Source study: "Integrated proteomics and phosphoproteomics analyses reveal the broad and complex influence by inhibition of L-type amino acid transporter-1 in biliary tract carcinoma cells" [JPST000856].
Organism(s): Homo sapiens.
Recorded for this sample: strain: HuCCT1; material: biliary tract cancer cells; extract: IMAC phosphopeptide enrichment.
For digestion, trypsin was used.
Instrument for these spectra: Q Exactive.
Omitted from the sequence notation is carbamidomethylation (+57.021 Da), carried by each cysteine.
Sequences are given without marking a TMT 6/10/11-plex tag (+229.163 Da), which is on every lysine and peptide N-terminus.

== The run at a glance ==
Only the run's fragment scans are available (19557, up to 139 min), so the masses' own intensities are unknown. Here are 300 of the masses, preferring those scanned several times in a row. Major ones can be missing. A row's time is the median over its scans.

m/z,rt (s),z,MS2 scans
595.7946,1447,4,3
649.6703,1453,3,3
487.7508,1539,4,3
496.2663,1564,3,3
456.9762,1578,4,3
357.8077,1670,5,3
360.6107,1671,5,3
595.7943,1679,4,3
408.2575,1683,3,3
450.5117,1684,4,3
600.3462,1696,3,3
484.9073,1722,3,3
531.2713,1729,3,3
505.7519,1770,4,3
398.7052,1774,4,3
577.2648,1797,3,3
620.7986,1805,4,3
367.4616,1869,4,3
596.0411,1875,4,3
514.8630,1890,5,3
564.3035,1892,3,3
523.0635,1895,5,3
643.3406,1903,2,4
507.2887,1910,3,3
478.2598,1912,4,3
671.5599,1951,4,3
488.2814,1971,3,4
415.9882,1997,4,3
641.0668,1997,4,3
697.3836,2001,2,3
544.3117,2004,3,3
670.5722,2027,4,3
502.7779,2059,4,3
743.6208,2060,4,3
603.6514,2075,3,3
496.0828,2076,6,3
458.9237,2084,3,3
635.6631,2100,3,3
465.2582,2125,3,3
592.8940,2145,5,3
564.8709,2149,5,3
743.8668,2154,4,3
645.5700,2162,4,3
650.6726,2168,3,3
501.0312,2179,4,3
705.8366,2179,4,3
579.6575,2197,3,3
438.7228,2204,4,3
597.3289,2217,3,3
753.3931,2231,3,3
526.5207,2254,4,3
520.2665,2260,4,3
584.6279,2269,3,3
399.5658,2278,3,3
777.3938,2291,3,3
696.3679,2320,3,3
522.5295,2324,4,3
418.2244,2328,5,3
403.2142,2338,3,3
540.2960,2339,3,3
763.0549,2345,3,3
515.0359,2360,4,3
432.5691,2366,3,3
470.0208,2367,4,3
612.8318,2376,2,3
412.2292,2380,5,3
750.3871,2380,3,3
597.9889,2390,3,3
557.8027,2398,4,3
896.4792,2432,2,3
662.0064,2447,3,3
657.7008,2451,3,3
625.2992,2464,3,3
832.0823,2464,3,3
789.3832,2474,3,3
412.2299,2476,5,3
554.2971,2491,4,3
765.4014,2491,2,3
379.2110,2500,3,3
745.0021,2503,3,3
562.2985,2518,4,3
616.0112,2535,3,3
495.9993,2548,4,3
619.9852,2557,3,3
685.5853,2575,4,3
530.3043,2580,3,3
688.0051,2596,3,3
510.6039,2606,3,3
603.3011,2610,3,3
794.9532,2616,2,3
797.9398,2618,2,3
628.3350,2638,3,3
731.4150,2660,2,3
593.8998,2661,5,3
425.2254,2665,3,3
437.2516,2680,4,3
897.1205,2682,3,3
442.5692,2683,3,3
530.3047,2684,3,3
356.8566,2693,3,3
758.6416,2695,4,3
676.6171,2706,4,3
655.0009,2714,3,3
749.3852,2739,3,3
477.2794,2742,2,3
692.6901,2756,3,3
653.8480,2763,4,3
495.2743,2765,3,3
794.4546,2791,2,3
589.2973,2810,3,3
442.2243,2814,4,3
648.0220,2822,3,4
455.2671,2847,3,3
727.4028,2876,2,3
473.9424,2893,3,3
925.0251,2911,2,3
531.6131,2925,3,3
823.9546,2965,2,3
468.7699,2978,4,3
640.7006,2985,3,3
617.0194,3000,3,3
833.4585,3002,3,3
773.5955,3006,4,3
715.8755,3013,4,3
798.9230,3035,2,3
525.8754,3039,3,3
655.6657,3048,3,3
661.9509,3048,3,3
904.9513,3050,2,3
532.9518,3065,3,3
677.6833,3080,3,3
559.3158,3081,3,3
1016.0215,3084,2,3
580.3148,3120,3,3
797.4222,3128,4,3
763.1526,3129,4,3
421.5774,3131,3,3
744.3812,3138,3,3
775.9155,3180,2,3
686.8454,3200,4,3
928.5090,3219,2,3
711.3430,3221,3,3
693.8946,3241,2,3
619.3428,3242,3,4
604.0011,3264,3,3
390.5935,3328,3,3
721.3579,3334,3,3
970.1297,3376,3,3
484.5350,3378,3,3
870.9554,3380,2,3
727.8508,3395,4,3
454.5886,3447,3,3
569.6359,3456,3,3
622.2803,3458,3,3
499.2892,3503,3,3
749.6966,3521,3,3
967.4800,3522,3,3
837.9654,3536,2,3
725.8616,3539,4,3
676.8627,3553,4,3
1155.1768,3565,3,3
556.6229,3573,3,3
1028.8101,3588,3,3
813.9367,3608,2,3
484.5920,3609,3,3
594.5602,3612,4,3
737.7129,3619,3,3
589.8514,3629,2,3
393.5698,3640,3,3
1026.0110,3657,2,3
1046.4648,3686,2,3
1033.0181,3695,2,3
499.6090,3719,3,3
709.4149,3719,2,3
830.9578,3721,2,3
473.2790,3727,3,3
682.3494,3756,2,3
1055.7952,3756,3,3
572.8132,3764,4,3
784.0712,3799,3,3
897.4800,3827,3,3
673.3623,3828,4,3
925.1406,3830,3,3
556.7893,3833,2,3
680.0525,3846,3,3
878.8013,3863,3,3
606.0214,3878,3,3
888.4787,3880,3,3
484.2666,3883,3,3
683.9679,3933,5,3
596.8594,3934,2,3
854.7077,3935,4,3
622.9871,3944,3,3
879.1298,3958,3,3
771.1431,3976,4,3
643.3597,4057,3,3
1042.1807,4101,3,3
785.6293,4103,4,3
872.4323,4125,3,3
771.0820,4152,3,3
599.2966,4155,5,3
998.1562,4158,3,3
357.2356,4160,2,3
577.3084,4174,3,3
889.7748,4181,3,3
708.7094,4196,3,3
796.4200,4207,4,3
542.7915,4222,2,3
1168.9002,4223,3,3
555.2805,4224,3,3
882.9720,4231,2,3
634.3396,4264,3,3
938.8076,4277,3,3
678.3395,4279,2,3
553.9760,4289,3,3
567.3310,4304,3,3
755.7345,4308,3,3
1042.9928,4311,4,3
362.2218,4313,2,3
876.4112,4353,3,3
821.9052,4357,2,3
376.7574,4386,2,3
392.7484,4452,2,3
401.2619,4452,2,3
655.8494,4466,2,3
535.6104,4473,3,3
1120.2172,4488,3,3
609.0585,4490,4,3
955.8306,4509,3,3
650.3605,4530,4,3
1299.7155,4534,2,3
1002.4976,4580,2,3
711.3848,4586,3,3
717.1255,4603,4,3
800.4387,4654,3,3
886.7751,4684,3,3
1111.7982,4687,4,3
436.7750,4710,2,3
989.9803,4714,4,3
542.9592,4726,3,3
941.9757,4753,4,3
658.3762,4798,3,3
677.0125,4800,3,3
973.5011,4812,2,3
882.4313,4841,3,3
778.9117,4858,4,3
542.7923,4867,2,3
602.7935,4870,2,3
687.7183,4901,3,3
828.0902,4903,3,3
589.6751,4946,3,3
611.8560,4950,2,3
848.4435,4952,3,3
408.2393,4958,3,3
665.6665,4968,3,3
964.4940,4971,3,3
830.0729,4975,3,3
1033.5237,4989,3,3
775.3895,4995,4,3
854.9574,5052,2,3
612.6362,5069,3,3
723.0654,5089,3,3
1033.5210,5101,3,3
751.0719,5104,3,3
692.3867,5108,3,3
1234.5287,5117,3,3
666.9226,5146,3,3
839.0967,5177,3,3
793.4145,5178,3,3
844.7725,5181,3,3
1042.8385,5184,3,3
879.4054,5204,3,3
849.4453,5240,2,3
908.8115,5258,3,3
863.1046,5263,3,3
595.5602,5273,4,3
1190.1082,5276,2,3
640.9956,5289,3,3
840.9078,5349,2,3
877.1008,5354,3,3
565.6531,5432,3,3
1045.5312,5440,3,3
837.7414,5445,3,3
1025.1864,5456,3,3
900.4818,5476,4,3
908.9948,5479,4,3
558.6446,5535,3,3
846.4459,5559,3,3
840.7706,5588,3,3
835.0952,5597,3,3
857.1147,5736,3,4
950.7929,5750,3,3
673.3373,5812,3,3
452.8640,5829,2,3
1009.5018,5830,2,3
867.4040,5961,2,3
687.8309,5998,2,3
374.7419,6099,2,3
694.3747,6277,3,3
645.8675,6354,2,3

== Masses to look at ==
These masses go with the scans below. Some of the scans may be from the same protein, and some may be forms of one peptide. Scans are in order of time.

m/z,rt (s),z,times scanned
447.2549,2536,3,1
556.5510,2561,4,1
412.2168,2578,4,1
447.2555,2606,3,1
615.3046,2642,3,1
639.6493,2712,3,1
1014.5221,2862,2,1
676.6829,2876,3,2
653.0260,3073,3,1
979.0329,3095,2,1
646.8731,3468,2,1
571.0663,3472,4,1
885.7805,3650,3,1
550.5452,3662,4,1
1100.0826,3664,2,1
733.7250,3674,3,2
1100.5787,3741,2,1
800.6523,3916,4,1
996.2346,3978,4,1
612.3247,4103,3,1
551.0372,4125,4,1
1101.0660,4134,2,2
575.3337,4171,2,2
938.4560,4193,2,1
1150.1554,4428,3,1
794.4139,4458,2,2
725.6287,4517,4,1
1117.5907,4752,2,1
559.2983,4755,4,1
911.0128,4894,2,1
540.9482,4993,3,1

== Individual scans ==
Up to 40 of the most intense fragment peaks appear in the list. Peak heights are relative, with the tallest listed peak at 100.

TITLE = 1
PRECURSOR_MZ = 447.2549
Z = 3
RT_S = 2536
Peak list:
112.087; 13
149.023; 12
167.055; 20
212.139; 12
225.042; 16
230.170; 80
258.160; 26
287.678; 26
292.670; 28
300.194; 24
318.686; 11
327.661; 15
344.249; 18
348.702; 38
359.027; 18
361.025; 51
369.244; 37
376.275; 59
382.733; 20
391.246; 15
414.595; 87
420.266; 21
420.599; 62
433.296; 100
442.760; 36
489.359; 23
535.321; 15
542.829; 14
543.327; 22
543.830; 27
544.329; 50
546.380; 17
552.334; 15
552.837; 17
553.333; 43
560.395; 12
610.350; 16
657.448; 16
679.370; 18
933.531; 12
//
Ion assignments:
376.275,y(1) +K
433.296,y(2) +G
546.380,y(3) +L
553.333,b(3)-NH3
610.350,b(4)-NH3
348.702,b(5)-H3PO4 2+
414.595,parent-H3PO4 3+
112.087,Imm-R-NH3
230.170,intact tag
Proposed peptide: RPSGS[Phospho]LGK [75%]; alternatively RPS[Phospho]GSLGK [15%]
From: G-protein coupled receptor family C group 5 member B (GPRC5B, Q9NZH0)

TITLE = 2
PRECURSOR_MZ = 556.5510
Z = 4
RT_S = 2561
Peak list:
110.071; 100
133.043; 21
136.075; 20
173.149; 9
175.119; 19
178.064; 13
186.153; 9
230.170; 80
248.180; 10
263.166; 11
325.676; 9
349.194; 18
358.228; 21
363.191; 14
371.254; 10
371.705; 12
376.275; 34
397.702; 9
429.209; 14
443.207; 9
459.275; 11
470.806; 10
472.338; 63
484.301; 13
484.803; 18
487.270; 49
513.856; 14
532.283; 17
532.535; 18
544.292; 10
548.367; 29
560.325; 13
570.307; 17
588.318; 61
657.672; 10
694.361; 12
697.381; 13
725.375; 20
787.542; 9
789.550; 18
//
Ion assignments:
175.119,y(1) +R
263.166,y(4) 2+ +PPR
371.254,b(3) 2+ +GPK
484.301,b(5) 2+ +PE
230.170,intact tag
484.803,b(5) 2+ isotope
Proposed peptide: GPKPEPPGSGS[Phospho]PAPPRR picked at isotope +1 [30%]; alternatively GPKPEPPGS[Phospho]GSPAPPRR picked at isotope +1 [20%]
From: G patch domain-containing protein 8 (GPATCH8, Q9UKJ3), if the peptide is right

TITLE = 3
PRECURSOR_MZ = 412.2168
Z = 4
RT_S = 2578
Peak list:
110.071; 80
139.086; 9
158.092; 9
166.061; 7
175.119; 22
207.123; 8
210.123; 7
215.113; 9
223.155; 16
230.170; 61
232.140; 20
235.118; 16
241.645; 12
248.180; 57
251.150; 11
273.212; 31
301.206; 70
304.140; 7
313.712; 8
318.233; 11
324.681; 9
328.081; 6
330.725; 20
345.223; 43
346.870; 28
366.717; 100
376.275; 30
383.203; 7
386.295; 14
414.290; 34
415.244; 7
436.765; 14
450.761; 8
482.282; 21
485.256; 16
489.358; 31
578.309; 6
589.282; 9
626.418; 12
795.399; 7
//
Ion assignments: no assignments
Proposed peptide: no peptide assigned

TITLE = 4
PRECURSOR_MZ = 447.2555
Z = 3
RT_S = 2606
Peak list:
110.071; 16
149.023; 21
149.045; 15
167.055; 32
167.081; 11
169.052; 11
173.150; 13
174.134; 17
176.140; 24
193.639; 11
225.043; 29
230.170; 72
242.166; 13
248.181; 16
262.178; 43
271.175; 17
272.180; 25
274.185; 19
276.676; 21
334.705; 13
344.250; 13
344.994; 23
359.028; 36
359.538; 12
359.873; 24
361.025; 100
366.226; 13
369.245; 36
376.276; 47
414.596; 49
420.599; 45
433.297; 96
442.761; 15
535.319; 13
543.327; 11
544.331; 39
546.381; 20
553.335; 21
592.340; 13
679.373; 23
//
Ion assignments:
376.276,y(1) +K
433.297,y(2) +G
546.381,y(3) +L
193.639,b(1) 2+ +R
242.166,b(2) 2+ +P
276.676,b(3)-H3PO4 2+
414.596,parent-H3PO4 3+
230.170,intact tag
Proposed peptide: RPS[Phospho]GSLGK [90%]; alternatively RPSGS[Phospho]LGK [10%]
From: G-protein coupled receptor family C group 5 member B (GPRC5B, Q9NZH0)

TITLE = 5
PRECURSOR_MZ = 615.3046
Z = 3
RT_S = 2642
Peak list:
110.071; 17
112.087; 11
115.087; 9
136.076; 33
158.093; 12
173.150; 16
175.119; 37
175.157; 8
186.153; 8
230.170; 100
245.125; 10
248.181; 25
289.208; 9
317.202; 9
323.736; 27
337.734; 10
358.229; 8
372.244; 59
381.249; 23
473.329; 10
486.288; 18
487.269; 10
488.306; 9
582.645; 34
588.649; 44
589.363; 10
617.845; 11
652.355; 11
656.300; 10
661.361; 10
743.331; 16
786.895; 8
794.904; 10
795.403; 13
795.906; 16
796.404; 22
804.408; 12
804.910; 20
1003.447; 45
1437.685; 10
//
Ion assignments:
175.119,y(1) +R
656.300,y(6)
743.331,y(7) +S
1003.447,y(9) +PY
317.202,b(1) +S
337.734,b(2) 2+ +K
158.093,y(1)-NH3
245.125,y(2)-NH3
372.244,b(3)-H3PO4 2+
617.845,b(8)-H3PO4 2+
661.361,b(9)-H3PO4 2+
289.208,a(1)
582.645,parent-H3PO4 3+
112.087,Imm-R-NH3
136.076,Imm-Y
230.170,intact tag
Proposed peptide: SKS[Phospho]PYSGSSYSR [99%]
From: E3 ubiquitin-protein ligase RBBP6 (RBBP6, Q7Z6E9)

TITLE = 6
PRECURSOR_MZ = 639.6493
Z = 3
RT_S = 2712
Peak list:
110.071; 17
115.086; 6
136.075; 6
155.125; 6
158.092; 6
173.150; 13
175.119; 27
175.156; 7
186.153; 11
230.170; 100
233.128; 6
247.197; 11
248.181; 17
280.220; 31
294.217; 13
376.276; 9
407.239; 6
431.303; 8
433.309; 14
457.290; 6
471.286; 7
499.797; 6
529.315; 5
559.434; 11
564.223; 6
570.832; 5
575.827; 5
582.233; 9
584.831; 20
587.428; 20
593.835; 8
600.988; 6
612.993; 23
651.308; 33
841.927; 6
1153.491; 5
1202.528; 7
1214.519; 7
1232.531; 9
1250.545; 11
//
Ion assignments:
175.119,y(1) +R
651.308,y(5)
587.428,b(1) +K
294.217,b(1) 2+
471.286,b(4) 2+ +PPC
499.797,b(5) 2+ +G
158.092,y(1)-NH3
1232.531,y(11)-H3PO4
584.831,b(7)-H3PO4 2+
559.434,a(1)
136.075,Imm-Y
230.170,intact tag
Proposed peptide: KPPCGST[Phospho]PYSER [80%]; alternatively KPPCGS[Phospho]TPYSER [10%]
From: Zinc finger protein 185 (ZNF185, O15231)

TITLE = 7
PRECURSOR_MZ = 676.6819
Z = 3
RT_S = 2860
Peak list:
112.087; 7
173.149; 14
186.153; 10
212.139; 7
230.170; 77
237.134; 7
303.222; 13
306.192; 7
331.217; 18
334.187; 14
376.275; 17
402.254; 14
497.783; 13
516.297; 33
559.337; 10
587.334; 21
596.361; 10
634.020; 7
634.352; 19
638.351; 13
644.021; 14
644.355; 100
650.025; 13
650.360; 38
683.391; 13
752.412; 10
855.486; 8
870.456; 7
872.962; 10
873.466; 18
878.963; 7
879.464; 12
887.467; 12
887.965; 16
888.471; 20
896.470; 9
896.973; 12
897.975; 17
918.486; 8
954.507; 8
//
Ion assignments:
376.275,y(1) +K
596.361,y(3) +GY
683.391,y(4) +S
331.217,b(1) +T
402.254,b(2) +A
516.297,b(3) +N
587.334,b(4) +A
644.355,b(5) +G
497.783,b(8) 2+ +PPR
752.412,y(5)-H3PO4
303.222,a(1)
559.337,a(4)
644.021,parent-H3PO4 3+
112.087,Imm-R-NH3
230.170,intact tag
Proposed peptide: TANAGPPRPSS[Phospho]SGYK [75%]; alternatively TANAGPPRPS[Phospho]SSGYK [15%]
From: Zinc finger protein 185 (ZNF185, O15231)

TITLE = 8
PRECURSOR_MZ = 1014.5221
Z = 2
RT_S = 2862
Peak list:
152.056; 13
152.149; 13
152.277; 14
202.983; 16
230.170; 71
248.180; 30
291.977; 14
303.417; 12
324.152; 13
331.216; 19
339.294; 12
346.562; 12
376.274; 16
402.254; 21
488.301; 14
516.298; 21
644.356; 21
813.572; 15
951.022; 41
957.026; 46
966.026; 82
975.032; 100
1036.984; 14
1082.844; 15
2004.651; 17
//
Ion assignments:
376.274,y(1) +K
331.216,b(1) +T
402.254,b(2) +A
516.298,b(3) +N
644.356,b(5) +AG
488.301,a(3)
230.170,intact tag
Proposed peptide: TANAGPPRPSSSGY[Phospho]K [30%]; alternatively TANAGPPRPSSS[Phospho]GYK [20%]; alternatively TANAGPPRPSS[Phospho]SGYK [20%]; alternatively TANAGPPRPS[Phospho]SSGYK [20%]
From: Zinc finger protein 185 (ZNF185, O15231)

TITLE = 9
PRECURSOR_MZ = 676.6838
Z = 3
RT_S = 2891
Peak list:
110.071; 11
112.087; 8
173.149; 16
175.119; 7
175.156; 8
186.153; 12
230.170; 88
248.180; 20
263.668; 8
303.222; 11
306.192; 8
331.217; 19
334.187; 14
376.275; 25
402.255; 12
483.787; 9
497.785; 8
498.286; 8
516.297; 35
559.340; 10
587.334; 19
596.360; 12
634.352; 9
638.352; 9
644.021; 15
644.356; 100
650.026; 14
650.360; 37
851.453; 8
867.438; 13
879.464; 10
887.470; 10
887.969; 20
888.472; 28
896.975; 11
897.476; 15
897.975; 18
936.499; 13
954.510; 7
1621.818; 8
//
Ion assignments:
376.275,y(1) +K
596.360,y(3) +GY
331.217,b(1) +T
402.255,b(2) +A
516.297,b(3) +N
587.334,b(4) +A
644.356,b(5) +G
497.785,b(8) 2+ +PPR
936.499,y(7)-H3PO4
498.286,b(3)-H2O
303.222,a(1)
559.340,a(4)
644.021,parent-H3PO4 3+
112.087,Imm-R-NH3
230.170,intact tag
Proposed peptide: TANAGPPRPSSS[Phospho]GYK [45%]; alternatively TANAGPPRPS[Phospho]SSGYK [25%]; alternatively TANAGPPRPSS[Phospho]SGYK [25%]
From: Zinc finger protein 185 (ZNF185, O15231)

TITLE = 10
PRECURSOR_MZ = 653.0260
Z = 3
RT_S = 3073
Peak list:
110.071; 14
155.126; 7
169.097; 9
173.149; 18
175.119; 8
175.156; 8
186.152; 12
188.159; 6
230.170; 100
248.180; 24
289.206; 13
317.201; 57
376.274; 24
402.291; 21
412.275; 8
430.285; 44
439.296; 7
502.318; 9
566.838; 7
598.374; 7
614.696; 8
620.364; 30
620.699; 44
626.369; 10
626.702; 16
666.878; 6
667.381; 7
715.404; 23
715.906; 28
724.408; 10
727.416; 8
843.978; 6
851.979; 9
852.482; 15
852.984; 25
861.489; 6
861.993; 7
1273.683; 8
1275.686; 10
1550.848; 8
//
Ion assignments:
376.274,y(1) +K
439.296,y(4) 2+ +SGK
317.201,b(1) +S
430.285,b(2) +L
598.374,b(4) +PA
727.416,b(5) +E
502.318,y(6)-H3PO4 2+
566.838,y(7)-H3PO4 2+
666.878,y(9)-H3PO4 2+
715.404,y(10)-H3PO4 2+
412.275,b(2)-H2O
289.206,a(1)
402.291,a(2)
620.364,parent-H3PO4 3+
230.170,intact tag
620.699,parent-H3PO4 3+ isotope
667.381,y(9)-H3PO4 2+ isotope
715.906,y(10)-H3PO4 2+ isotope
Proposed peptide: SLPAEEGS[Phospho]SGKK [90%]; alternatively SLPAEEGSS[Phospho]GKK [10%]
From: G patch domain-containing protein 8 (GPATCH8, Q9UKJ3)

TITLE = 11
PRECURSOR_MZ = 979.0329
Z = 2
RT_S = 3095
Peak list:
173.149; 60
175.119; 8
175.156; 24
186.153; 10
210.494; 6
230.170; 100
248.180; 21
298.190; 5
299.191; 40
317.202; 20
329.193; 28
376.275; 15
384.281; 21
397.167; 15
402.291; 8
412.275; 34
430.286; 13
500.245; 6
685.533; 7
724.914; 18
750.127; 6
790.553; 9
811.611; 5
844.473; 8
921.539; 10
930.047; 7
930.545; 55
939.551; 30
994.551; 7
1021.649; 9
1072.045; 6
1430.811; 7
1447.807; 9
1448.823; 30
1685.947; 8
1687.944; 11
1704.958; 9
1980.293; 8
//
Ion assignments:
376.275,y(1) +K
790.553,y(3) +GK
1447.807,y(10)
397.167,b(1) +S[Phospho]
412.275,b(2)-H3PO4
930.047,parent-H3PO4 2+
230.170,intact tag
Proposed peptide: S[Phospho]LPAEEGSSGKK [90%]
From: G patch domain-containing protein 8 (GPATCH8, Q9UKJ3)

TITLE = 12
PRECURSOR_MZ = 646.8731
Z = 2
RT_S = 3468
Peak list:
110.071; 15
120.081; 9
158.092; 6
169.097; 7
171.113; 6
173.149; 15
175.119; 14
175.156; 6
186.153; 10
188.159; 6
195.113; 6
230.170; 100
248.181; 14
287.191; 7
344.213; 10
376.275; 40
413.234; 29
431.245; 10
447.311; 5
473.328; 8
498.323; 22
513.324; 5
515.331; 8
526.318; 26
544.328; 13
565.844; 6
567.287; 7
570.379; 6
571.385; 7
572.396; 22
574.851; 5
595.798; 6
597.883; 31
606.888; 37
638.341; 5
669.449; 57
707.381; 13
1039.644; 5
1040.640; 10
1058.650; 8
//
Ion assignments:
376.275,y(1) +K
572.396,y(3) +PV
669.449,y(4) +P
287.191,b(1) +G
344.213,b(2) +G
413.234,b(3)-H3PO4
526.318,b(4)-H3PO4
597.883,parent-H3PO4 2+
230.170,intact tag
Proposed peptide: GGS[Phospho]LPPVK [99%]
From: Metastasis-associated protein MTA1 (MTA1, Q13330)

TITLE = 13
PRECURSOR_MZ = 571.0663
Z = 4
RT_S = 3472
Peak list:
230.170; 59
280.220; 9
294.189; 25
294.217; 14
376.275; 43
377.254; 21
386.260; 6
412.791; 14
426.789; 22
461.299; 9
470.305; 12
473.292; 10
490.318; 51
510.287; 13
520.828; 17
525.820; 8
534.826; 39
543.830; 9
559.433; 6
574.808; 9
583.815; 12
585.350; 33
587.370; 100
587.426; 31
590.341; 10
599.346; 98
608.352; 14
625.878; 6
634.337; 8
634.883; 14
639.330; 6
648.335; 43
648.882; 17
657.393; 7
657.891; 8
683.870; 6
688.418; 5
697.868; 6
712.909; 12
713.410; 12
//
Ion assignments:
376.275,y(1) +K
490.318,y(2) +N
587.370,y(3) +P
294.189,y(3) 2+
688.418,y(4) +T
587.426,b(1) +K
294.217,b(1) 2+
583.815,b(6) 2+
648.335,b(7) 2+ +E
697.868,b(8) 2+ +V
473.292,y(2)-NH3
377.254,b(3)-H3PO4 2+
426.789,b(4)-H3PO4 2+
470.305,b(5)-H3PO4 2+
510.287,b(5)-H2O 2+
534.826,b(6)-H3PO4 2+
574.808,b(6)-H2O 2+
599.346,b(7)-H3PO4 2+
639.330,b(7)-H2O 2+
648.882,b(8)-H3PO4 2+
712.909,b(9)-H3PO4 2+
559.433,a(1)
230.170,intact tag
713.410,b(9)-H3PO4 2+ isotope
Proposed peptide: KPS[Phospho]VSEEVQATPNK [90%]; alternatively KPSVS[Phospho]EEVQATPNK [5%]
From: G patch domain-containing protein 8 (GPATCH8, Q9UKJ3)

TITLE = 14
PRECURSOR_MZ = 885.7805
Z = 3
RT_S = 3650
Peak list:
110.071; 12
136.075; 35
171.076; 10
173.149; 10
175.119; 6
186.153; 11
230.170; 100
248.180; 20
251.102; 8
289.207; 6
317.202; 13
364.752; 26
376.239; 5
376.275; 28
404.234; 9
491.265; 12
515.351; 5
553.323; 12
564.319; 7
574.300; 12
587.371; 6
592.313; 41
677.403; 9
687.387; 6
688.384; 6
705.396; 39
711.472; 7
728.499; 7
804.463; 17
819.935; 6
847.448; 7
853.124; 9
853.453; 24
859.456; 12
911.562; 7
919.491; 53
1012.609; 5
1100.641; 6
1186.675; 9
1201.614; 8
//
Ion assignments:
376.275,y(1) +K
728.499,y(4) +PVR
364.752,y(4) 2+
317.202,b(1) +S
404.234,b(2) +S
491.265,b(3) +S
592.313,b(4) +T
705.396,b(5) +L
804.463,b(6) +V
919.491,b(7) +D
515.351,y(2)-NH3
711.472,y(4)-NH3
911.562,y(7)-H3PO4
1012.609,y(8)-H3PO4
1186.675,y(10)-H3PO4
819.935,y(14)-H3PO4 2+
574.300,b(4)-H2O
687.387,b(5)-H2O
289.207,a(1)
376.239,a(2)
564.319,a(4)
677.403,a(5)
853.124,parent-H3PO4 3+
136.075,Imm-Y
230.170,intact tag
853.453,parent-H3PO4 3+ isotope
Proposed peptide: SSSTLVDYTSTSSTGGS[Phospho]PVRK [95%]
From: E3 ubiquitin-protein ligase RBBP6 (RBBP6, Q7Z6E9)

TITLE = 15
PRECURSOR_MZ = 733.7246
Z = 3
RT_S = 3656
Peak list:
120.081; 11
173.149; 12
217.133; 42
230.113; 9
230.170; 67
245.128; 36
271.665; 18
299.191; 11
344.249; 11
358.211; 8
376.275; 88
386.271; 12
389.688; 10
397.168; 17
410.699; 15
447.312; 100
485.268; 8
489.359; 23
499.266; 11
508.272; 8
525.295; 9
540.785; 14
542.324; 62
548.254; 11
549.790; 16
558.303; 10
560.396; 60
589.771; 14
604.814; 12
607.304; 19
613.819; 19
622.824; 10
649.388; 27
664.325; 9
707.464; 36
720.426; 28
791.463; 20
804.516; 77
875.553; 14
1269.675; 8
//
Ion assignments:
376.275,y(1) +K
447.312,y(2) +A
560.396,y(3) +I
707.464,y(4) +F
804.516,y(5) +P
875.553,y(6) +A
386.271,b(1) +R
548.254,b(7) 2+
542.324,b(3)-H3PO4
271.665,b(3)-H3PO4 2+
410.699,b(5)-H2O 2+
499.266,b(7)-H3PO4 2+
549.790,b(8)-H3PO4 2+
589.771,b(8)-H2O 2+
613.819,b(9)-H3PO4 2+
217.133,internal PF-CO
230.113,internal TQ
245.128,internal PF
358.211,internal PFI
120.081,Imm-F
230.170,intact tag
Proposed peptide: RSS[Phospho]PTQETQAPFIAK [80%]; alternatively RS[Phospho]SPTQETQAPFIAK [15%]
From: a variant or close relative of Zinc finger protein 185 (ZNF185, O15231)

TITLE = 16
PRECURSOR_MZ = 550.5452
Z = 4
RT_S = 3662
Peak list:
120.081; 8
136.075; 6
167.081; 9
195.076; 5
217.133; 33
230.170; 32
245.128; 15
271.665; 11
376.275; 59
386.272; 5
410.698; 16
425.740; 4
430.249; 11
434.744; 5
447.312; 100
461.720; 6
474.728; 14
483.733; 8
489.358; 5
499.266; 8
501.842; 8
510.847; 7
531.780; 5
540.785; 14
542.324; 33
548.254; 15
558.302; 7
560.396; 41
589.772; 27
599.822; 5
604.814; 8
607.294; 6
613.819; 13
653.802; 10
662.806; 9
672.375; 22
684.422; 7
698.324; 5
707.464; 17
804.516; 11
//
Ion assignments:
376.275,y(1) +K
447.312,y(2) +A
560.396,y(3) +I
707.464,y(4) +F
804.516,y(5) +P
386.272,b(1) +R
483.733,b(6) 2+
548.254,b(7) 2+ +E
662.806,b(9) 2+ +TQ
698.324,b(10) 2+ +A
672.375,y(10)-H2O 2+
542.324,b(3)-H3PO4
271.665,b(3)-H3PO4 2+
410.698,b(5)-H2O 2+
434.744,b(6)-H3PO4 2+
474.728,b(6)-H2O 2+
499.266,b(7)-H3PO4 2+
589.772,b(8)-H2O 2+
613.819,b(9)-H3PO4 2+
653.802,b(9)-H2O 2+
217.133,internal PF-CO
245.128,internal PF
120.081,Imm-F
230.170,intact tag
Proposed peptide: RSS[Phospho]PTQETQAPFIAK [80%]; alternatively RS[Phospho]SPTQETQAPFIAK [15%]
From: a variant or close relative of Zinc finger protein 185 (ZNF185, O15231)

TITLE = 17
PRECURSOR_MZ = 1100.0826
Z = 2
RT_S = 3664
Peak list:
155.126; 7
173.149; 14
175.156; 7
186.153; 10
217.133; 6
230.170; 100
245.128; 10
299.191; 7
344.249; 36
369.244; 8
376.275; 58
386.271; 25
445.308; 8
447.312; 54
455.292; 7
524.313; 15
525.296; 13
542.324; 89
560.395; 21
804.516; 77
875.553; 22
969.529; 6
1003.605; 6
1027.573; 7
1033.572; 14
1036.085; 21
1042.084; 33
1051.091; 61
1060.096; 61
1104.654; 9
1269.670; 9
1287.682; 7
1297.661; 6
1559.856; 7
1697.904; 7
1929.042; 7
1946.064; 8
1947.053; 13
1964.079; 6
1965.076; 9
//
Ion assignments:
376.275,y(1) +K
447.312,y(2) +A
560.395,y(3) +I
804.516,y(5) +PF
875.553,y(6) +A
1003.605,y(7) +Q
1104.654,y(8) +T
1559.856,y(12)
386.271,b(1) +R
455.292,b(2)-H2O
542.324,b(3)-H3PO4
1297.661,b(10)-H3PO4
445.308,a(2)
1051.091,parent-H3PO4 2+
217.133,internal PF-CO
245.128,internal PF
230.170,intact tag
Proposed peptide: RSS[Phospho]PTQETQAPFIAK [75%]; alternatively RS[Phospho]SPTQETQAPFIAK [20%]
From: a variant or close relative of Zinc finger protein 185 (ZNF185, O15231)

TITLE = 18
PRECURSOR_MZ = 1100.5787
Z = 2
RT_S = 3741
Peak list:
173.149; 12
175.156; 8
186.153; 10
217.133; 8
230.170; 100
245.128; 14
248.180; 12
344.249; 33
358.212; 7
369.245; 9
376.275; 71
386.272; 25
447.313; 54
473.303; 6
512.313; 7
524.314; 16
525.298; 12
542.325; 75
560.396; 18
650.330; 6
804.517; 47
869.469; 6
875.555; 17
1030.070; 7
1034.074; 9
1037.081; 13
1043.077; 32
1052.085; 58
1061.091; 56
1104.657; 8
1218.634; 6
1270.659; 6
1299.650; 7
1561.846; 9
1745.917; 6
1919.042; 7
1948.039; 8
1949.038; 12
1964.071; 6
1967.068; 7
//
Ion assignments:
376.275,y(1) +K
447.313,y(2) +A
560.396,y(3) +I
804.517,y(5) +PF
875.555,y(6) +A
1104.657,y(8) +TQ
386.272,b(1) +R
473.303,b(2) +S
542.325,b(3)-H3PO4
358.212,internal PFI
230.170,intact tag
Proposed peptide: RSS[Phospho]PTQETQAPFIAK picked at isotope +1 [60%]; alternatively RSS[Phospho]PTQ[Deamidated]ETQAPFIAK [30%]; alternatively RSSPT[Phospho]QETQAPFIAK picked at isotope +1 [5%]
From: a variant or close relative of Zinc finger protein 185 (ZNF185, O15231)

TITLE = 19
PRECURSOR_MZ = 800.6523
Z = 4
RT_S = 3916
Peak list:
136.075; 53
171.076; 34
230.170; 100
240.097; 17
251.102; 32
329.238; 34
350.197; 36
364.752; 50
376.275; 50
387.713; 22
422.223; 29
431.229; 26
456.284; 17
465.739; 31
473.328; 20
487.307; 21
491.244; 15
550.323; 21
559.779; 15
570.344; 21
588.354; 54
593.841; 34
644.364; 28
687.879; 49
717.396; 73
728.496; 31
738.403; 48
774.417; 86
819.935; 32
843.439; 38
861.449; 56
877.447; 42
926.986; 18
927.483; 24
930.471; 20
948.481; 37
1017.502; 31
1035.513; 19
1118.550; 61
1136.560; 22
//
Compared with scan 14, the neutral mass is about 544.26 Da heavier. Shared peaks include that scan's y(1), y(4) and y(4) 2+. Moved by the same mass: that scan's b(1) to 861.449 (b(7) here), b(2) to 948.481 (b(8) here), b(3) to 1035.513 (b(9) here), b(4) to 1136.560 (b(10) here).
Ion assignments:
376.275,y(1) +K
728.496,y(4) +PVR
364.752,y(4) 2+
329.238,b(1) +V
487.307,b(3) +TG
588.354,b(4) +T
717.396,b(5) +E
774.417,b(6) +G
861.449,b(7) +S
948.481,b(8) +S
1035.513,b(9) +S
1136.560,b(10) +T
456.284,y(7)-H3PO4 2+
550.323,y(9)-H3PO4 2+
593.841,y(10)-H3PO4 2+
644.364,y(11)-H3PO4 2+
687.879,y(12)-H3PO4 2+
738.403,y(13)-H3PO4 2+
819.935,y(14)-H3PO4 2+
877.447,y(15)-H3PO4 2+
926.986,y(16)-H3PO4 2+
570.344,b(4)-H2O
843.439,b(7)-H2O
930.471,b(8)-H2O
1017.502,b(9)-H2O
1118.550,b(10)-H2O
136.075,Imm-Y
230.170,intact tag
927.483,y(16)-H3PO4 2+ isotope
Proposed peptide: VTGTEGSSSTLVDYTSTSSTGGS[Phospho]PVRK [90%]; alternatively VTGTEGSSSTLVDYTSTSS[Phospho]TGGSPVRK [5%]
From: E3 ubiquitin-protein ligase RBBP6 (RBBP6, Q7Z6E9)

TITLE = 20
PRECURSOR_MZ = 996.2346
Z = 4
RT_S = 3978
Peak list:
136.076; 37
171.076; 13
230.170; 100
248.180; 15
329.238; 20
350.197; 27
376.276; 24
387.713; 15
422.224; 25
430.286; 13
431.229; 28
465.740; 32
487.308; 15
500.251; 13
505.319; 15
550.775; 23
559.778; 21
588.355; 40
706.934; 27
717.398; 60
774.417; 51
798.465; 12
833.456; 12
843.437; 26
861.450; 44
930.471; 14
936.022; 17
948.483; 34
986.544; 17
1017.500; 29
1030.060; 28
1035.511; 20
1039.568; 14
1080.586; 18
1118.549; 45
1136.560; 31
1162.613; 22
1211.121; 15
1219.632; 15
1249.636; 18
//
Ion assignments:
376.276,y(1) +K
505.319,y(2) +E
329.238,b(1) +V
430.286,b(2) +T
487.308,b(3) +G
588.355,b(4) +T
717.398,b(5) +E
774.417,b(6) +G
861.450,b(7) +S
948.483,b(8) +S
1035.511,b(9) +S
1136.560,b(10) +T
1249.636,b(11) +L
706.934,y(8)-H3PO4 2+
843.437,b(7)-H2O
930.471,b(8)-H2O
1017.500,b(9)-H2O
1118.549,b(10)-H2O
833.456,a(7)
136.076,Imm-Y
230.170,intact tag
Proposed peptide: VTGTEGSSSTLVDYTSTSSTGGS[Phospho]PVRKS[Phospho]EEK [25%]; alternatively VTGTEGSSSTLVDYTS[Phospho]TSSTGGSPVRKS[Phospho]EEK [10%]; alternatively VTGTEGSSSTLVDYTSTS[Phospho]STGGSPVRKS[Phospho]EEK [10%]; alternatively VTGTEGSSSTLVDYTSTSS[Phospho]TGGSPVRKS[Phospho]EEK [5%]
From: E3 ubiquitin-protein ligase RBBP6 (RBBP6, Q7Z6E9), if the peptide is right

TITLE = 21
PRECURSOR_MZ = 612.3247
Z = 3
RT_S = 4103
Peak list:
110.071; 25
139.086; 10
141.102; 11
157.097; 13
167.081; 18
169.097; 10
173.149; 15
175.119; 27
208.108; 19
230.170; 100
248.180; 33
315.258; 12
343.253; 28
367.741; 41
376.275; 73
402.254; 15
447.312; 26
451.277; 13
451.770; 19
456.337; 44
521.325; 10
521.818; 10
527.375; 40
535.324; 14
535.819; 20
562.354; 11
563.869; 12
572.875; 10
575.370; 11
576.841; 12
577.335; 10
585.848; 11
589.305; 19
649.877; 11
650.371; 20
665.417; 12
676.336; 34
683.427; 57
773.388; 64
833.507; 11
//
Ion assignments:
175.119,y(1) +R
589.305,y(6)
676.336,y(7) +S
773.388,y(8) +P
343.253,b(1) +L
456.337,b(2) +L
527.375,b(3) +A
683.427,b(5)-H3PO4
315.258,a(1)
230.170,intact tag
Proposed peptide: LLASS[Phospho]PALPSSGAQAR [75%]; alternatively LLAS[Phospho]SPALPSSGAQAR [25%]
From: G2 and S phase-expressed protein 1 (GTSE1, Q9NYZ3)

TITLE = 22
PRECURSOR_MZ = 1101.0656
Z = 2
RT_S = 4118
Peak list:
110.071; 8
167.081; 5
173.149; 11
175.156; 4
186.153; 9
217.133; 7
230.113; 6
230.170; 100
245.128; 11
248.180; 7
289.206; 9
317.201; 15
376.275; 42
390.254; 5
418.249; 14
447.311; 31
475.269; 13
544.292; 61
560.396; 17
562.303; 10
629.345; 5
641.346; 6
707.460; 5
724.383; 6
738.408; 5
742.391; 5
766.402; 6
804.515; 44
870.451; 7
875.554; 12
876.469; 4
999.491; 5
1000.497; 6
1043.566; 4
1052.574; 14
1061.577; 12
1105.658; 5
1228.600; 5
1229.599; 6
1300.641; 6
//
Ion assignments:
376.275,y(1) +K
447.311,y(2) +A
560.396,y(3) +I
707.460,y(4) +F
804.515,y(5) +P
875.554,y(6) +A
317.201,b(1) +S
418.249,b(2) +T
475.269,b(3) +G
562.303,b(4) +S
544.292,b(4)-H2O
641.346,b(5)-H2O
742.391,b(6)-H3PO4
870.451,b(7)-H3PO4
999.491,b(8)-H3PO4
1228.600,b(10)-H3PO4
289.206,a(1)
390.254,a(2)
217.133,internal PF-CO
230.113,internal TQ
245.128,internal PF
230.170,intact tag
1000.497,b(8)-H3PO4 isotope
1229.599,b(10)-H3PO4 isotope
Proposed peptide: STGSPT[Phospho]QETQAPFIAK [55%]; alternatively STGS[Phospho]PTQETQAPFIAK [40%]
From: a variant or close relative of Zinc finger protein 185 (ZNF185, O15231)

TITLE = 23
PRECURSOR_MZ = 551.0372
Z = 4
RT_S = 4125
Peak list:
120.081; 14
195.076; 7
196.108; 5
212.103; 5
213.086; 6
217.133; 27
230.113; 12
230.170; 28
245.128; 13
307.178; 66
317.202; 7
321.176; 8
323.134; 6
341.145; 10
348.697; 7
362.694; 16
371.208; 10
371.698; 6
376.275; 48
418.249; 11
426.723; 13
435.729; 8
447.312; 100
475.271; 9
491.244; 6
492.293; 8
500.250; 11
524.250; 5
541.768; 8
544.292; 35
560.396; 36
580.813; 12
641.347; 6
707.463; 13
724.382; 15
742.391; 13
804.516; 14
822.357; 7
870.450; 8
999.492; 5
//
Ion assignments:
376.275,y(1) +K
447.312,y(2) +A
560.396,y(3) +I
707.463,y(4) +F
804.516,y(5) +P
317.202,b(1) +S
418.249,b(2) +T
475.271,b(3) +G
544.292,b(4)-H3PO4
641.347,b(5)-H3PO4
742.391,b(6)-H3PO4
822.357,b(6)-H2O
870.450,b(7)-H3PO4
999.492,b(8)-H3PO4
212.103,internal TQ-H2O
217.133,internal PF-CO
230.113,internal TQ
245.128,internal PF
120.081,Imm-F
230.170,intact tag
Proposed peptide: STGS[Phospho]PTQETQAPFIAK [99%]
From: a variant or close relative of Zinc finger protein 185 (ZNF185, O15231)

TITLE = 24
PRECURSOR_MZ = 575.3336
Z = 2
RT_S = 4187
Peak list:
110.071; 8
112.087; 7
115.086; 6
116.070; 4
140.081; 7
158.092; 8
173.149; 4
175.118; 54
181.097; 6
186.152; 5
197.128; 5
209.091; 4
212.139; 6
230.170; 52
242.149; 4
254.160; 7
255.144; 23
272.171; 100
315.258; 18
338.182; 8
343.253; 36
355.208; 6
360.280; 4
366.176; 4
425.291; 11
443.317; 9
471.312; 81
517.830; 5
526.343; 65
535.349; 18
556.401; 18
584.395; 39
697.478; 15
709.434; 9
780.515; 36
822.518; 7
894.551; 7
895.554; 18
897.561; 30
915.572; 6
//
Ion assignments:
175.118,y(1) +R
272.171,y(2) +P
343.253,b(1) +L
471.312,b(2) +Q
584.395,b(3) +I
697.478,b(4) +L
158.092,y(1)-NH3
254.160,y(2)-H2O
255.144,y(2)-NH3
355.208,y(3)-H3PO4
709.434,y(6)-H3PO4
780.515,b(5)-H3PO4
315.258,a(1)
443.317,a(2)
556.401,a(3)
526.343,parent-H3PO4 2+
242.149,internal QI
112.087,Imm-R-NH3
230.170,intact tag
Proposed peptide: LQILT[Phospho]PR [99%]
From: Zinc finger protein 185 (ZNF185, O15231)

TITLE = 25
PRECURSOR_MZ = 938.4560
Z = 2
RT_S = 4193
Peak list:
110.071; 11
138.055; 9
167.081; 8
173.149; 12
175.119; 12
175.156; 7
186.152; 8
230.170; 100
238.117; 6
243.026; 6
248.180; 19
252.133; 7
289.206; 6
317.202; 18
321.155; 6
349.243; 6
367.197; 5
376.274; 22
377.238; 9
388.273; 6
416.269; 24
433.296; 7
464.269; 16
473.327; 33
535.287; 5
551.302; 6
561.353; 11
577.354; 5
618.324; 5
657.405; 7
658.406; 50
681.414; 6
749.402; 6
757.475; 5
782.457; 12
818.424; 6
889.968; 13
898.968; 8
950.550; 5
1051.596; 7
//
Ion assignments:
376.274,y(1) +K
473.327,y(2) +P
377.238,b(1) +F
464.269,b(2) +S
577.354,b(3) +I
749.402,b(5) +GD
818.424,b(6)-H3PO4
349.243,a(1)
230.170,intact tag
Proposed peptide: FSIGDS[Phospho]PDSSTPK [65%]; alternatively FSIGDSPDSST[Phospho]PK [10%]; alternatively FSIGDSPDS[Phospho]STPK [5%]; alternatively FSIGDSPDSS[Phospho]TPK [5%]
From: G2 and S phase-expressed protein 1 (GTSE1, Q9NYZ3)

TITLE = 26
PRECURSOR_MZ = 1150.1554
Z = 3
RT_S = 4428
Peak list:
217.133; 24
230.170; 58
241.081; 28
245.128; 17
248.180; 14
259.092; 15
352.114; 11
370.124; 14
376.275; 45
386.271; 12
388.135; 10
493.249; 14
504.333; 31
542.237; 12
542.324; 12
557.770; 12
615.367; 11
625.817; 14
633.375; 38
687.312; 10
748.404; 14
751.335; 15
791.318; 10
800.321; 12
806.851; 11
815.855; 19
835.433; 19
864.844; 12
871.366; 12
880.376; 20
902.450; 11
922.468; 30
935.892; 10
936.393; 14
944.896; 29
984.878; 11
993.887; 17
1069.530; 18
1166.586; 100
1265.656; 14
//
Ion assignments:
376.275,y(1) +K
504.333,y(2) +Q
633.375,y(3) +E
748.404,y(4) +D
835.433,y(5) +S
922.468,y(6) +S
1069.530,y(7) +F
1166.586,y(8) +P
1265.656,y(9) +V
386.271,b(1) +R
615.367,y(3)-H2O
542.324,b(3)-H3PO4
902.450,b(7)-H3PO4
542.237,b(8)-H3PO4 2+
800.321,b(12)-H3PO4 2+
864.844,b(13)-H3PO4 2+
993.887,b(15)-H3PO4 2+
217.133,internal PF-CO
241.081,internal EE-H2O
245.128,internal PF
259.092,internal EE
370.124,internal EEE-H2O
388.135,internal EEE
230.170,intact tag
Proposed peptide: RSS[Phospho]TSGDT[Phospho]EEEEEEEVVPFSSDEQK [40%]; alternatively RS[Phospho]STSGDT[Phospho]EEEEEEEVVPFSSDEQK [20%]; alternatively RSSTS[Phospho]GDT[Phospho]EEEEEEEVVPFSSDEQK [15%]; alternatively RSST[Phospho]SGDT[Phospho]EEEEEEEVVPFSSDEQK [10%]
From: Zinc finger protein 185 (ZNF185, O15231)

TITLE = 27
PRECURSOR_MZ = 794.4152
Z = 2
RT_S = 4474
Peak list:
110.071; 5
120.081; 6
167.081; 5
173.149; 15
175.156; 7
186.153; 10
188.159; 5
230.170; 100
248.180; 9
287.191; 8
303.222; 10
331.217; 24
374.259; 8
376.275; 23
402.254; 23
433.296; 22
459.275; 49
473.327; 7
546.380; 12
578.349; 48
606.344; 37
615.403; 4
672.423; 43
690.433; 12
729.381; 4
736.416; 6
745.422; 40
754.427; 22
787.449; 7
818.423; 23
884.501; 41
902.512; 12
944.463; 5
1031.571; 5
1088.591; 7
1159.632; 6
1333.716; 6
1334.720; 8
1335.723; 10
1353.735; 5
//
Ion assignments:
376.275,y(1) +K
433.296,y(2) +G
546.380,y(3) +L
331.217,b(1) +T
402.254,b(2) +A
459.275,b(3) +G
606.344,b(4) +F
818.423,b(6) +PN[Deamidated]
615.403,y(4)-H3PO4
672.423,y(5)-H3PO4
787.449,y(6)-H3PO4
884.501,y(7)-H3PO4
1031.571,y(8)-H3PO4
1088.591,y(9)-H3PO4
1159.632,y(10)-H3PO4
944.463,b(8)-H3PO4
303.222,a(1)
374.259,a(2)
578.349,a(4)
745.422,parent-H3PO4 2+
120.081,Imm-F
230.170,intact tag
Proposed peptide: TAGFPN[Deamidated]GS[Phospho]LGK [90%]
From: G-protein coupled receptor family C group 5 member B (GPRC5B, Q9NZH0)

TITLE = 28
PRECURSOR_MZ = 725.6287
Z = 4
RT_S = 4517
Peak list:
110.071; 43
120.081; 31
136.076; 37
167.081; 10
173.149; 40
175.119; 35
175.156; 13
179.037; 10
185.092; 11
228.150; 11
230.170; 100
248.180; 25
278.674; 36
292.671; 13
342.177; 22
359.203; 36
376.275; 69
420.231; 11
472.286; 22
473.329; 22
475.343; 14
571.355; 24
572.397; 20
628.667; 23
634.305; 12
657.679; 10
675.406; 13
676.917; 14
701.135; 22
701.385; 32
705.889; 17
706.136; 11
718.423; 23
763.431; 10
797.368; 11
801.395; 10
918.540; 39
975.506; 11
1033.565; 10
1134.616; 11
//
Ion assignments:
175.119,y(1) +R
359.203,y(3) +PS
472.286,y(4) +L
571.355,y(5) +V
718.423,y(6) +F
918.540,y(8) +SL
1033.565,y(9) +D
1134.616,y(10) +T
342.177,y(3)-NH3
228.150,b(2)-H3PO4 2+
292.671,b(3)-H3PO4 2+
420.231,b(6)-H3PO4 2+
701.135,parent-H3PO4 4+
120.081,Imm-F
230.170,intact tag
701.385,parent-H3PO4 4+ isotope
Proposed peptide: S[Phospho]REPTGVEENKTDSLFVLPSR [98%]
From: E3 ubiquitin-protein ligase RBBP6 (RBBP6, Q7Z6E9)

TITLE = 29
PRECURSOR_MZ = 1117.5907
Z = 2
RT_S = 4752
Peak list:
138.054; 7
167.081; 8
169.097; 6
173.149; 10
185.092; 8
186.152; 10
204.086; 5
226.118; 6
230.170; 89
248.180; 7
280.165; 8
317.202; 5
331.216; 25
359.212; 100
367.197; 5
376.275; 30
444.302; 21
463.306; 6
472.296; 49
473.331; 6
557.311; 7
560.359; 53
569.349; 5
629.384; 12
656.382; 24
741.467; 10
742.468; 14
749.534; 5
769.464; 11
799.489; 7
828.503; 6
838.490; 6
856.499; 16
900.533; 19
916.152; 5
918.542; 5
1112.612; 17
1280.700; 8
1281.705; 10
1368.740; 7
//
Ion assignments:
376.275,y(1) +K
463.306,y(2) +S
560.359,y(3) +P
359.212,b(1) +E
472.296,b(2) +L
569.349,b(3) +P
656.382,b(4) +S
769.464,b(5) +L
856.499,b(6) +S
629.384,y(4)-H3PO4
742.468,y(5)-H3PO4
799.489,y(6)-H3PO4
900.533,y(7)-H3PO4
1112.612,y(9)-H3PO4
1280.700,y(11)-H3PO4
838.490,b(6)-H2O
331.216,a(1)
444.302,a(2)
741.467,a(5)
828.503,a(6)
167.081,internal PS-H2O
169.097,internal PA
185.092,internal PS
230.170,intact tag
1281.705,y(11)-H3PO4 isotope
Proposed peptide: ELPSLSPAPDTGLS[Phospho]PSK [99%]
From: Isoform 2 of Phosphatidylinositol 4-kinase beta (PI4KB, Q9UBF8-2) (or a close relative)

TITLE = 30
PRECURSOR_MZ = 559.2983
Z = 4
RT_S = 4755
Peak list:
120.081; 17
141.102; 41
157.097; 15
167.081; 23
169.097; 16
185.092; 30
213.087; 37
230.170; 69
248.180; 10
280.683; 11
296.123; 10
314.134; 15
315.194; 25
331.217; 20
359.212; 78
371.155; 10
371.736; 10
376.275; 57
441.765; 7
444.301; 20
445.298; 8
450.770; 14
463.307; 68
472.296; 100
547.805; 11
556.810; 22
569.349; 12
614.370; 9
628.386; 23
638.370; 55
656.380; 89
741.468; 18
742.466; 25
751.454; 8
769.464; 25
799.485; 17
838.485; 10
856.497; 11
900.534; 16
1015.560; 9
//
The same neutral mass as scan 29, in a different charge state and at about the same time. The peaks in common include scan 29's b(1), b(2), b(3), b(4), b(5), b(6), y(1) and y(2).
Ion assignments:
376.275,y(1) +K
463.307,y(2) +S
280.683,y(3) 2+ +P
359.212,b(1) +E
472.296,b(2) +L
569.349,b(3) +P
656.380,b(4) +S
769.464,b(5) +L
856.497,b(6) +S
445.298,y(2)-H2O
315.194,y(4)-H3PO4 2+
742.466,y(5)-H3PO4
371.736,y(5)-H3PO4 2+
799.485,y(6)-H3PO4
900.534,y(7)-H3PO4
450.770,y(7)-H3PO4 2+
1015.560,y(8)-H3PO4
556.810,y(9)-H3PO4 2+
638.370,b(4)-H2O
751.454,b(5)-H2O
838.485,b(6)-H2O
331.217,a(1)
444.301,a(2)
628.386,a(4)
741.468,a(5)
141.102,internal PA-CO
157.097,internal PS-CO
167.081,internal PS-H2O
169.097,internal PA
185.092,internal PS
213.087,internal PD
296.123,internal PDT-H2O
314.134,internal PDT
371.155,internal PDTG
230.170,intact tag
Proposed peptide: ELPSLSPAPDTGLS[Phospho]PSK [99%]
From: Isoform 2 of Phosphatidylinositol 4-kinase beta (PI4KB, Q9UBF8-2) (or a close relative)

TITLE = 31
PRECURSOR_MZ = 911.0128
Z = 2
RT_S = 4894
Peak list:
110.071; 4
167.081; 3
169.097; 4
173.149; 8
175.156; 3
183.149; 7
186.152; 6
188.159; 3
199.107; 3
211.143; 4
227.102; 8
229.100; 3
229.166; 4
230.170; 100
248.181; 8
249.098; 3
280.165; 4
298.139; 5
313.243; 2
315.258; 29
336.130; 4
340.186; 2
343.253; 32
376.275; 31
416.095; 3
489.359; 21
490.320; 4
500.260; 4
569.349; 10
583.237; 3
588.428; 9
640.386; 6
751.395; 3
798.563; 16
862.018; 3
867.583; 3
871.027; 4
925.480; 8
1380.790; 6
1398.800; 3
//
Ion assignments:
376.275,y(1) +K
489.359,y(2) +L
588.428,y(3) +V
798.563,y(5) +PL
343.253,b(1) +L
569.349,b(3) +PE
640.386,b(4) +A
867.583,y(6)-H2O
1380.790,y(11)-H3PO4
925.480,b(7)-H3PO4
315.258,a(1)
862.018,parent-H3PO4 2+
183.149,internal PL-CO
199.107,internal PE-CO
211.143,internal PL
227.102,internal PE
298.139,internal PEA
230.170,intact tag
Proposed peptide: LPEAS[Phospho]Q[Deamidated]SPLVLK [85%]
From: Metastasis-associated protein MTA1 (MTA1, Q13330)

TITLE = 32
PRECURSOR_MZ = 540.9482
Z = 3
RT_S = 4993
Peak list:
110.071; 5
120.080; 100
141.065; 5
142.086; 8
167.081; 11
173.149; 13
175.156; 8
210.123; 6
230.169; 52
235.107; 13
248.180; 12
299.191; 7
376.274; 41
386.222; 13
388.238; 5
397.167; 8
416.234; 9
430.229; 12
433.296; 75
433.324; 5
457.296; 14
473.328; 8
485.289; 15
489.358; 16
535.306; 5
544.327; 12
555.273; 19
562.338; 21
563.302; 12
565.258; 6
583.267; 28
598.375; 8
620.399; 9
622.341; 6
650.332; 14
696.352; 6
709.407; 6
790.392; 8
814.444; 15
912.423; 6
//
Ion assignments:
376.274,y(1) +K
433.296,y(2) +G
562.338,y(3) +E
709.407,y(4) +F
397.167,b(1) +S[Phospho]
583.267,b(3) +SV
696.352,b(4) +L
912.423,b(6) +TD
544.327,y(3)-H2O
386.222,b(2)-H3PO4
485.289,b(3)-H3PO4
565.258,b(3)-H2O
598.375,b(4)-H3PO4
814.444,b(6)-H3PO4
555.273,a(3)
120.080,Imm-F
230.169,intact tag
Proposed peptide: S[Phospho]SVLTDFEGK [98%]
From: Zinc finger protein 185 (ZNF185, O15231)

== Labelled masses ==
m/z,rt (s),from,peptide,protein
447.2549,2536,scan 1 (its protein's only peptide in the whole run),RPSGS[Phospho]LGK (site uncertain),GPRC5B (rests on one peptide)
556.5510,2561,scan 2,GPKPEPPGSGS[Phospho]PAPPRR picked at isotope +1 (only a guess),"GPATCH8, if the peptide is right"
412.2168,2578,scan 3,unlabelled,-
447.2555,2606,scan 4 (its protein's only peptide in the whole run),RPS[Phospho]GSLGK (site uncertain),GPRC5B (rests on one peptide)
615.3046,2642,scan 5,SKS[Phospho]PYSGSSYSR,RBBP6
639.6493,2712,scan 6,KPPCGST[Phospho]PYSER (site uncertain),ZNF185
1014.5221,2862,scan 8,TANAGPPRPSSSGY[Phospho]K (site uncertain),ZNF185
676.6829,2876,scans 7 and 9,TANAGPPRPSS[Phospho]SGYK (site uncertain),ZNF185
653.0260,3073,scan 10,SLPAEEGS[Phospho]SGKK (site uncertain),GPATCH8
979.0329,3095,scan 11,S[Phospho]LPAEEGSSGKK,GPATCH8
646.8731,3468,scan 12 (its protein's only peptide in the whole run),GGS[Phospho]LPPVK,MTA1 (rests on one peptide)
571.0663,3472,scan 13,KPS[Phospho]VSEEVQATPNK (site uncertain),GPATCH8
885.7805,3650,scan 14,SSSTLVDYTSTSSTGGS[Phospho]PVRK,RBBP6
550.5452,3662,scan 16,RSS[Phospho]PTQETQAPFIAK (site uncertain),a variant or close relative of ZNF185
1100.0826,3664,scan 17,RSS[Phospho]PTQETQAPFIAK (site uncertain),a variant or close relative of ZNF185
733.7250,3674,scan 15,RSS[Phospho]PTQETQAPFIAK (site uncertain),a variant or close relative of ZNF185
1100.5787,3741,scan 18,RSS[Phospho]PTQETQAPFIAK picked at isotope +1 (modification uncertain),a variant or close relative of ZNF185
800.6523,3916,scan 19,VTGTEGSSSTLVDYTSTSSTGGS[Phospho]PVRK (site uncertain),RBBP6
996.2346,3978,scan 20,VTGTEGSSSTLVDYTSTSSTGGS[Phospho]PVRKS[Phospho]EEK (only a guess),"RBBP6, if the peptide is right"
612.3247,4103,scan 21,LLASS[Phospho]PALPSSGAQAR (site uncertain),GTSE1
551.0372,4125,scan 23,STGS[Phospho]PTQETQAPFIAK,a variant or close relative of ZNF185
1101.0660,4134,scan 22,STGSPT[Phospho]QETQAPFIAK (site uncertain),a variant or close relative of ZNF185
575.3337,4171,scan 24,LQILT[Phospho]PR,ZNF185
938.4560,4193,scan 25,FSIGDS[Phospho]PDSSTPK (site uncertain),GTSE1
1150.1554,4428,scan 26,RSS[Phospho]TSGDT[Phospho]EEEEEEEVVPFSSDEQK (site uncertain),ZNF185
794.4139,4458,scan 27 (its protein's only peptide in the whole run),TAGFPN[Deamidated]GS[Phospho]LGK,GPRC5B (rests on one peptide)
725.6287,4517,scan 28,S[Phospho]REPTGVEENKTDSLFVLPSR,RBBP6
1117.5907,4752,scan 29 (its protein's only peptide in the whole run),ELPSLSPAPDTGLS[Phospho]PSK,PI4KB (or a close relative) (rests on one peptide)
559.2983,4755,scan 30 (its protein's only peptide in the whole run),ELPSLSPAPDTGLS[Phospho]PSK,PI4KB (or a close relative) (rests on one peptide)
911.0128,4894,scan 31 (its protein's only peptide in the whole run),LPEAS[Phospho]Q[Deamidated]SPLVLK,MTA1 (rests on one peptide)
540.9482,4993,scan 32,S[Phospho]SVLTDFEGK,ZNF185

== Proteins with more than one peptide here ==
- Scans 1, 4 and 27: 2 peptides of G-protein coupled receptor family C group 5 member B (GPRC5B, Q9NZH0). These scans cover residues 347-365 of its 403 residues.
- Scans 5, 14, 19 and 28: 4 peptides of E3 ubiquitin-protein ligase RBBP6 (RBBP6, Q7Z6E9). These scans cover residues 686-697, 960-980 and 1255-1281 of its 1792 residues. Scan 20 may belong here too.
- Scans 6, 7, 8, 9, 15, 16, 17, 18, 22, 23, 24, 26 and 32: 7 peptides of Zinc finger protein 185 (ZNF185, O15231) or of its close relatives.
- Scans 10, 11 and 13: 2 peptides of G patch domain-containing protein 8 (GPATCH8, Q9UKJ3). These scans cover residues 758-769 and 1105-1118 of its 1502 residues. Scan 2 may belong here too.
- Scans 12 and 31: 2 peptides of Metastasis-associated protein MTA1 (MTA1, Q13330). These scans cover residues 516-527 and 637-644 of its 715 residues.
- Scans 21 and 25: 2 peptides of G2 and S phase-expressed protein 1 (GTSE1, Q9NYZ3). These scans cover residues 183-198 and 475-487 of its 739 residues.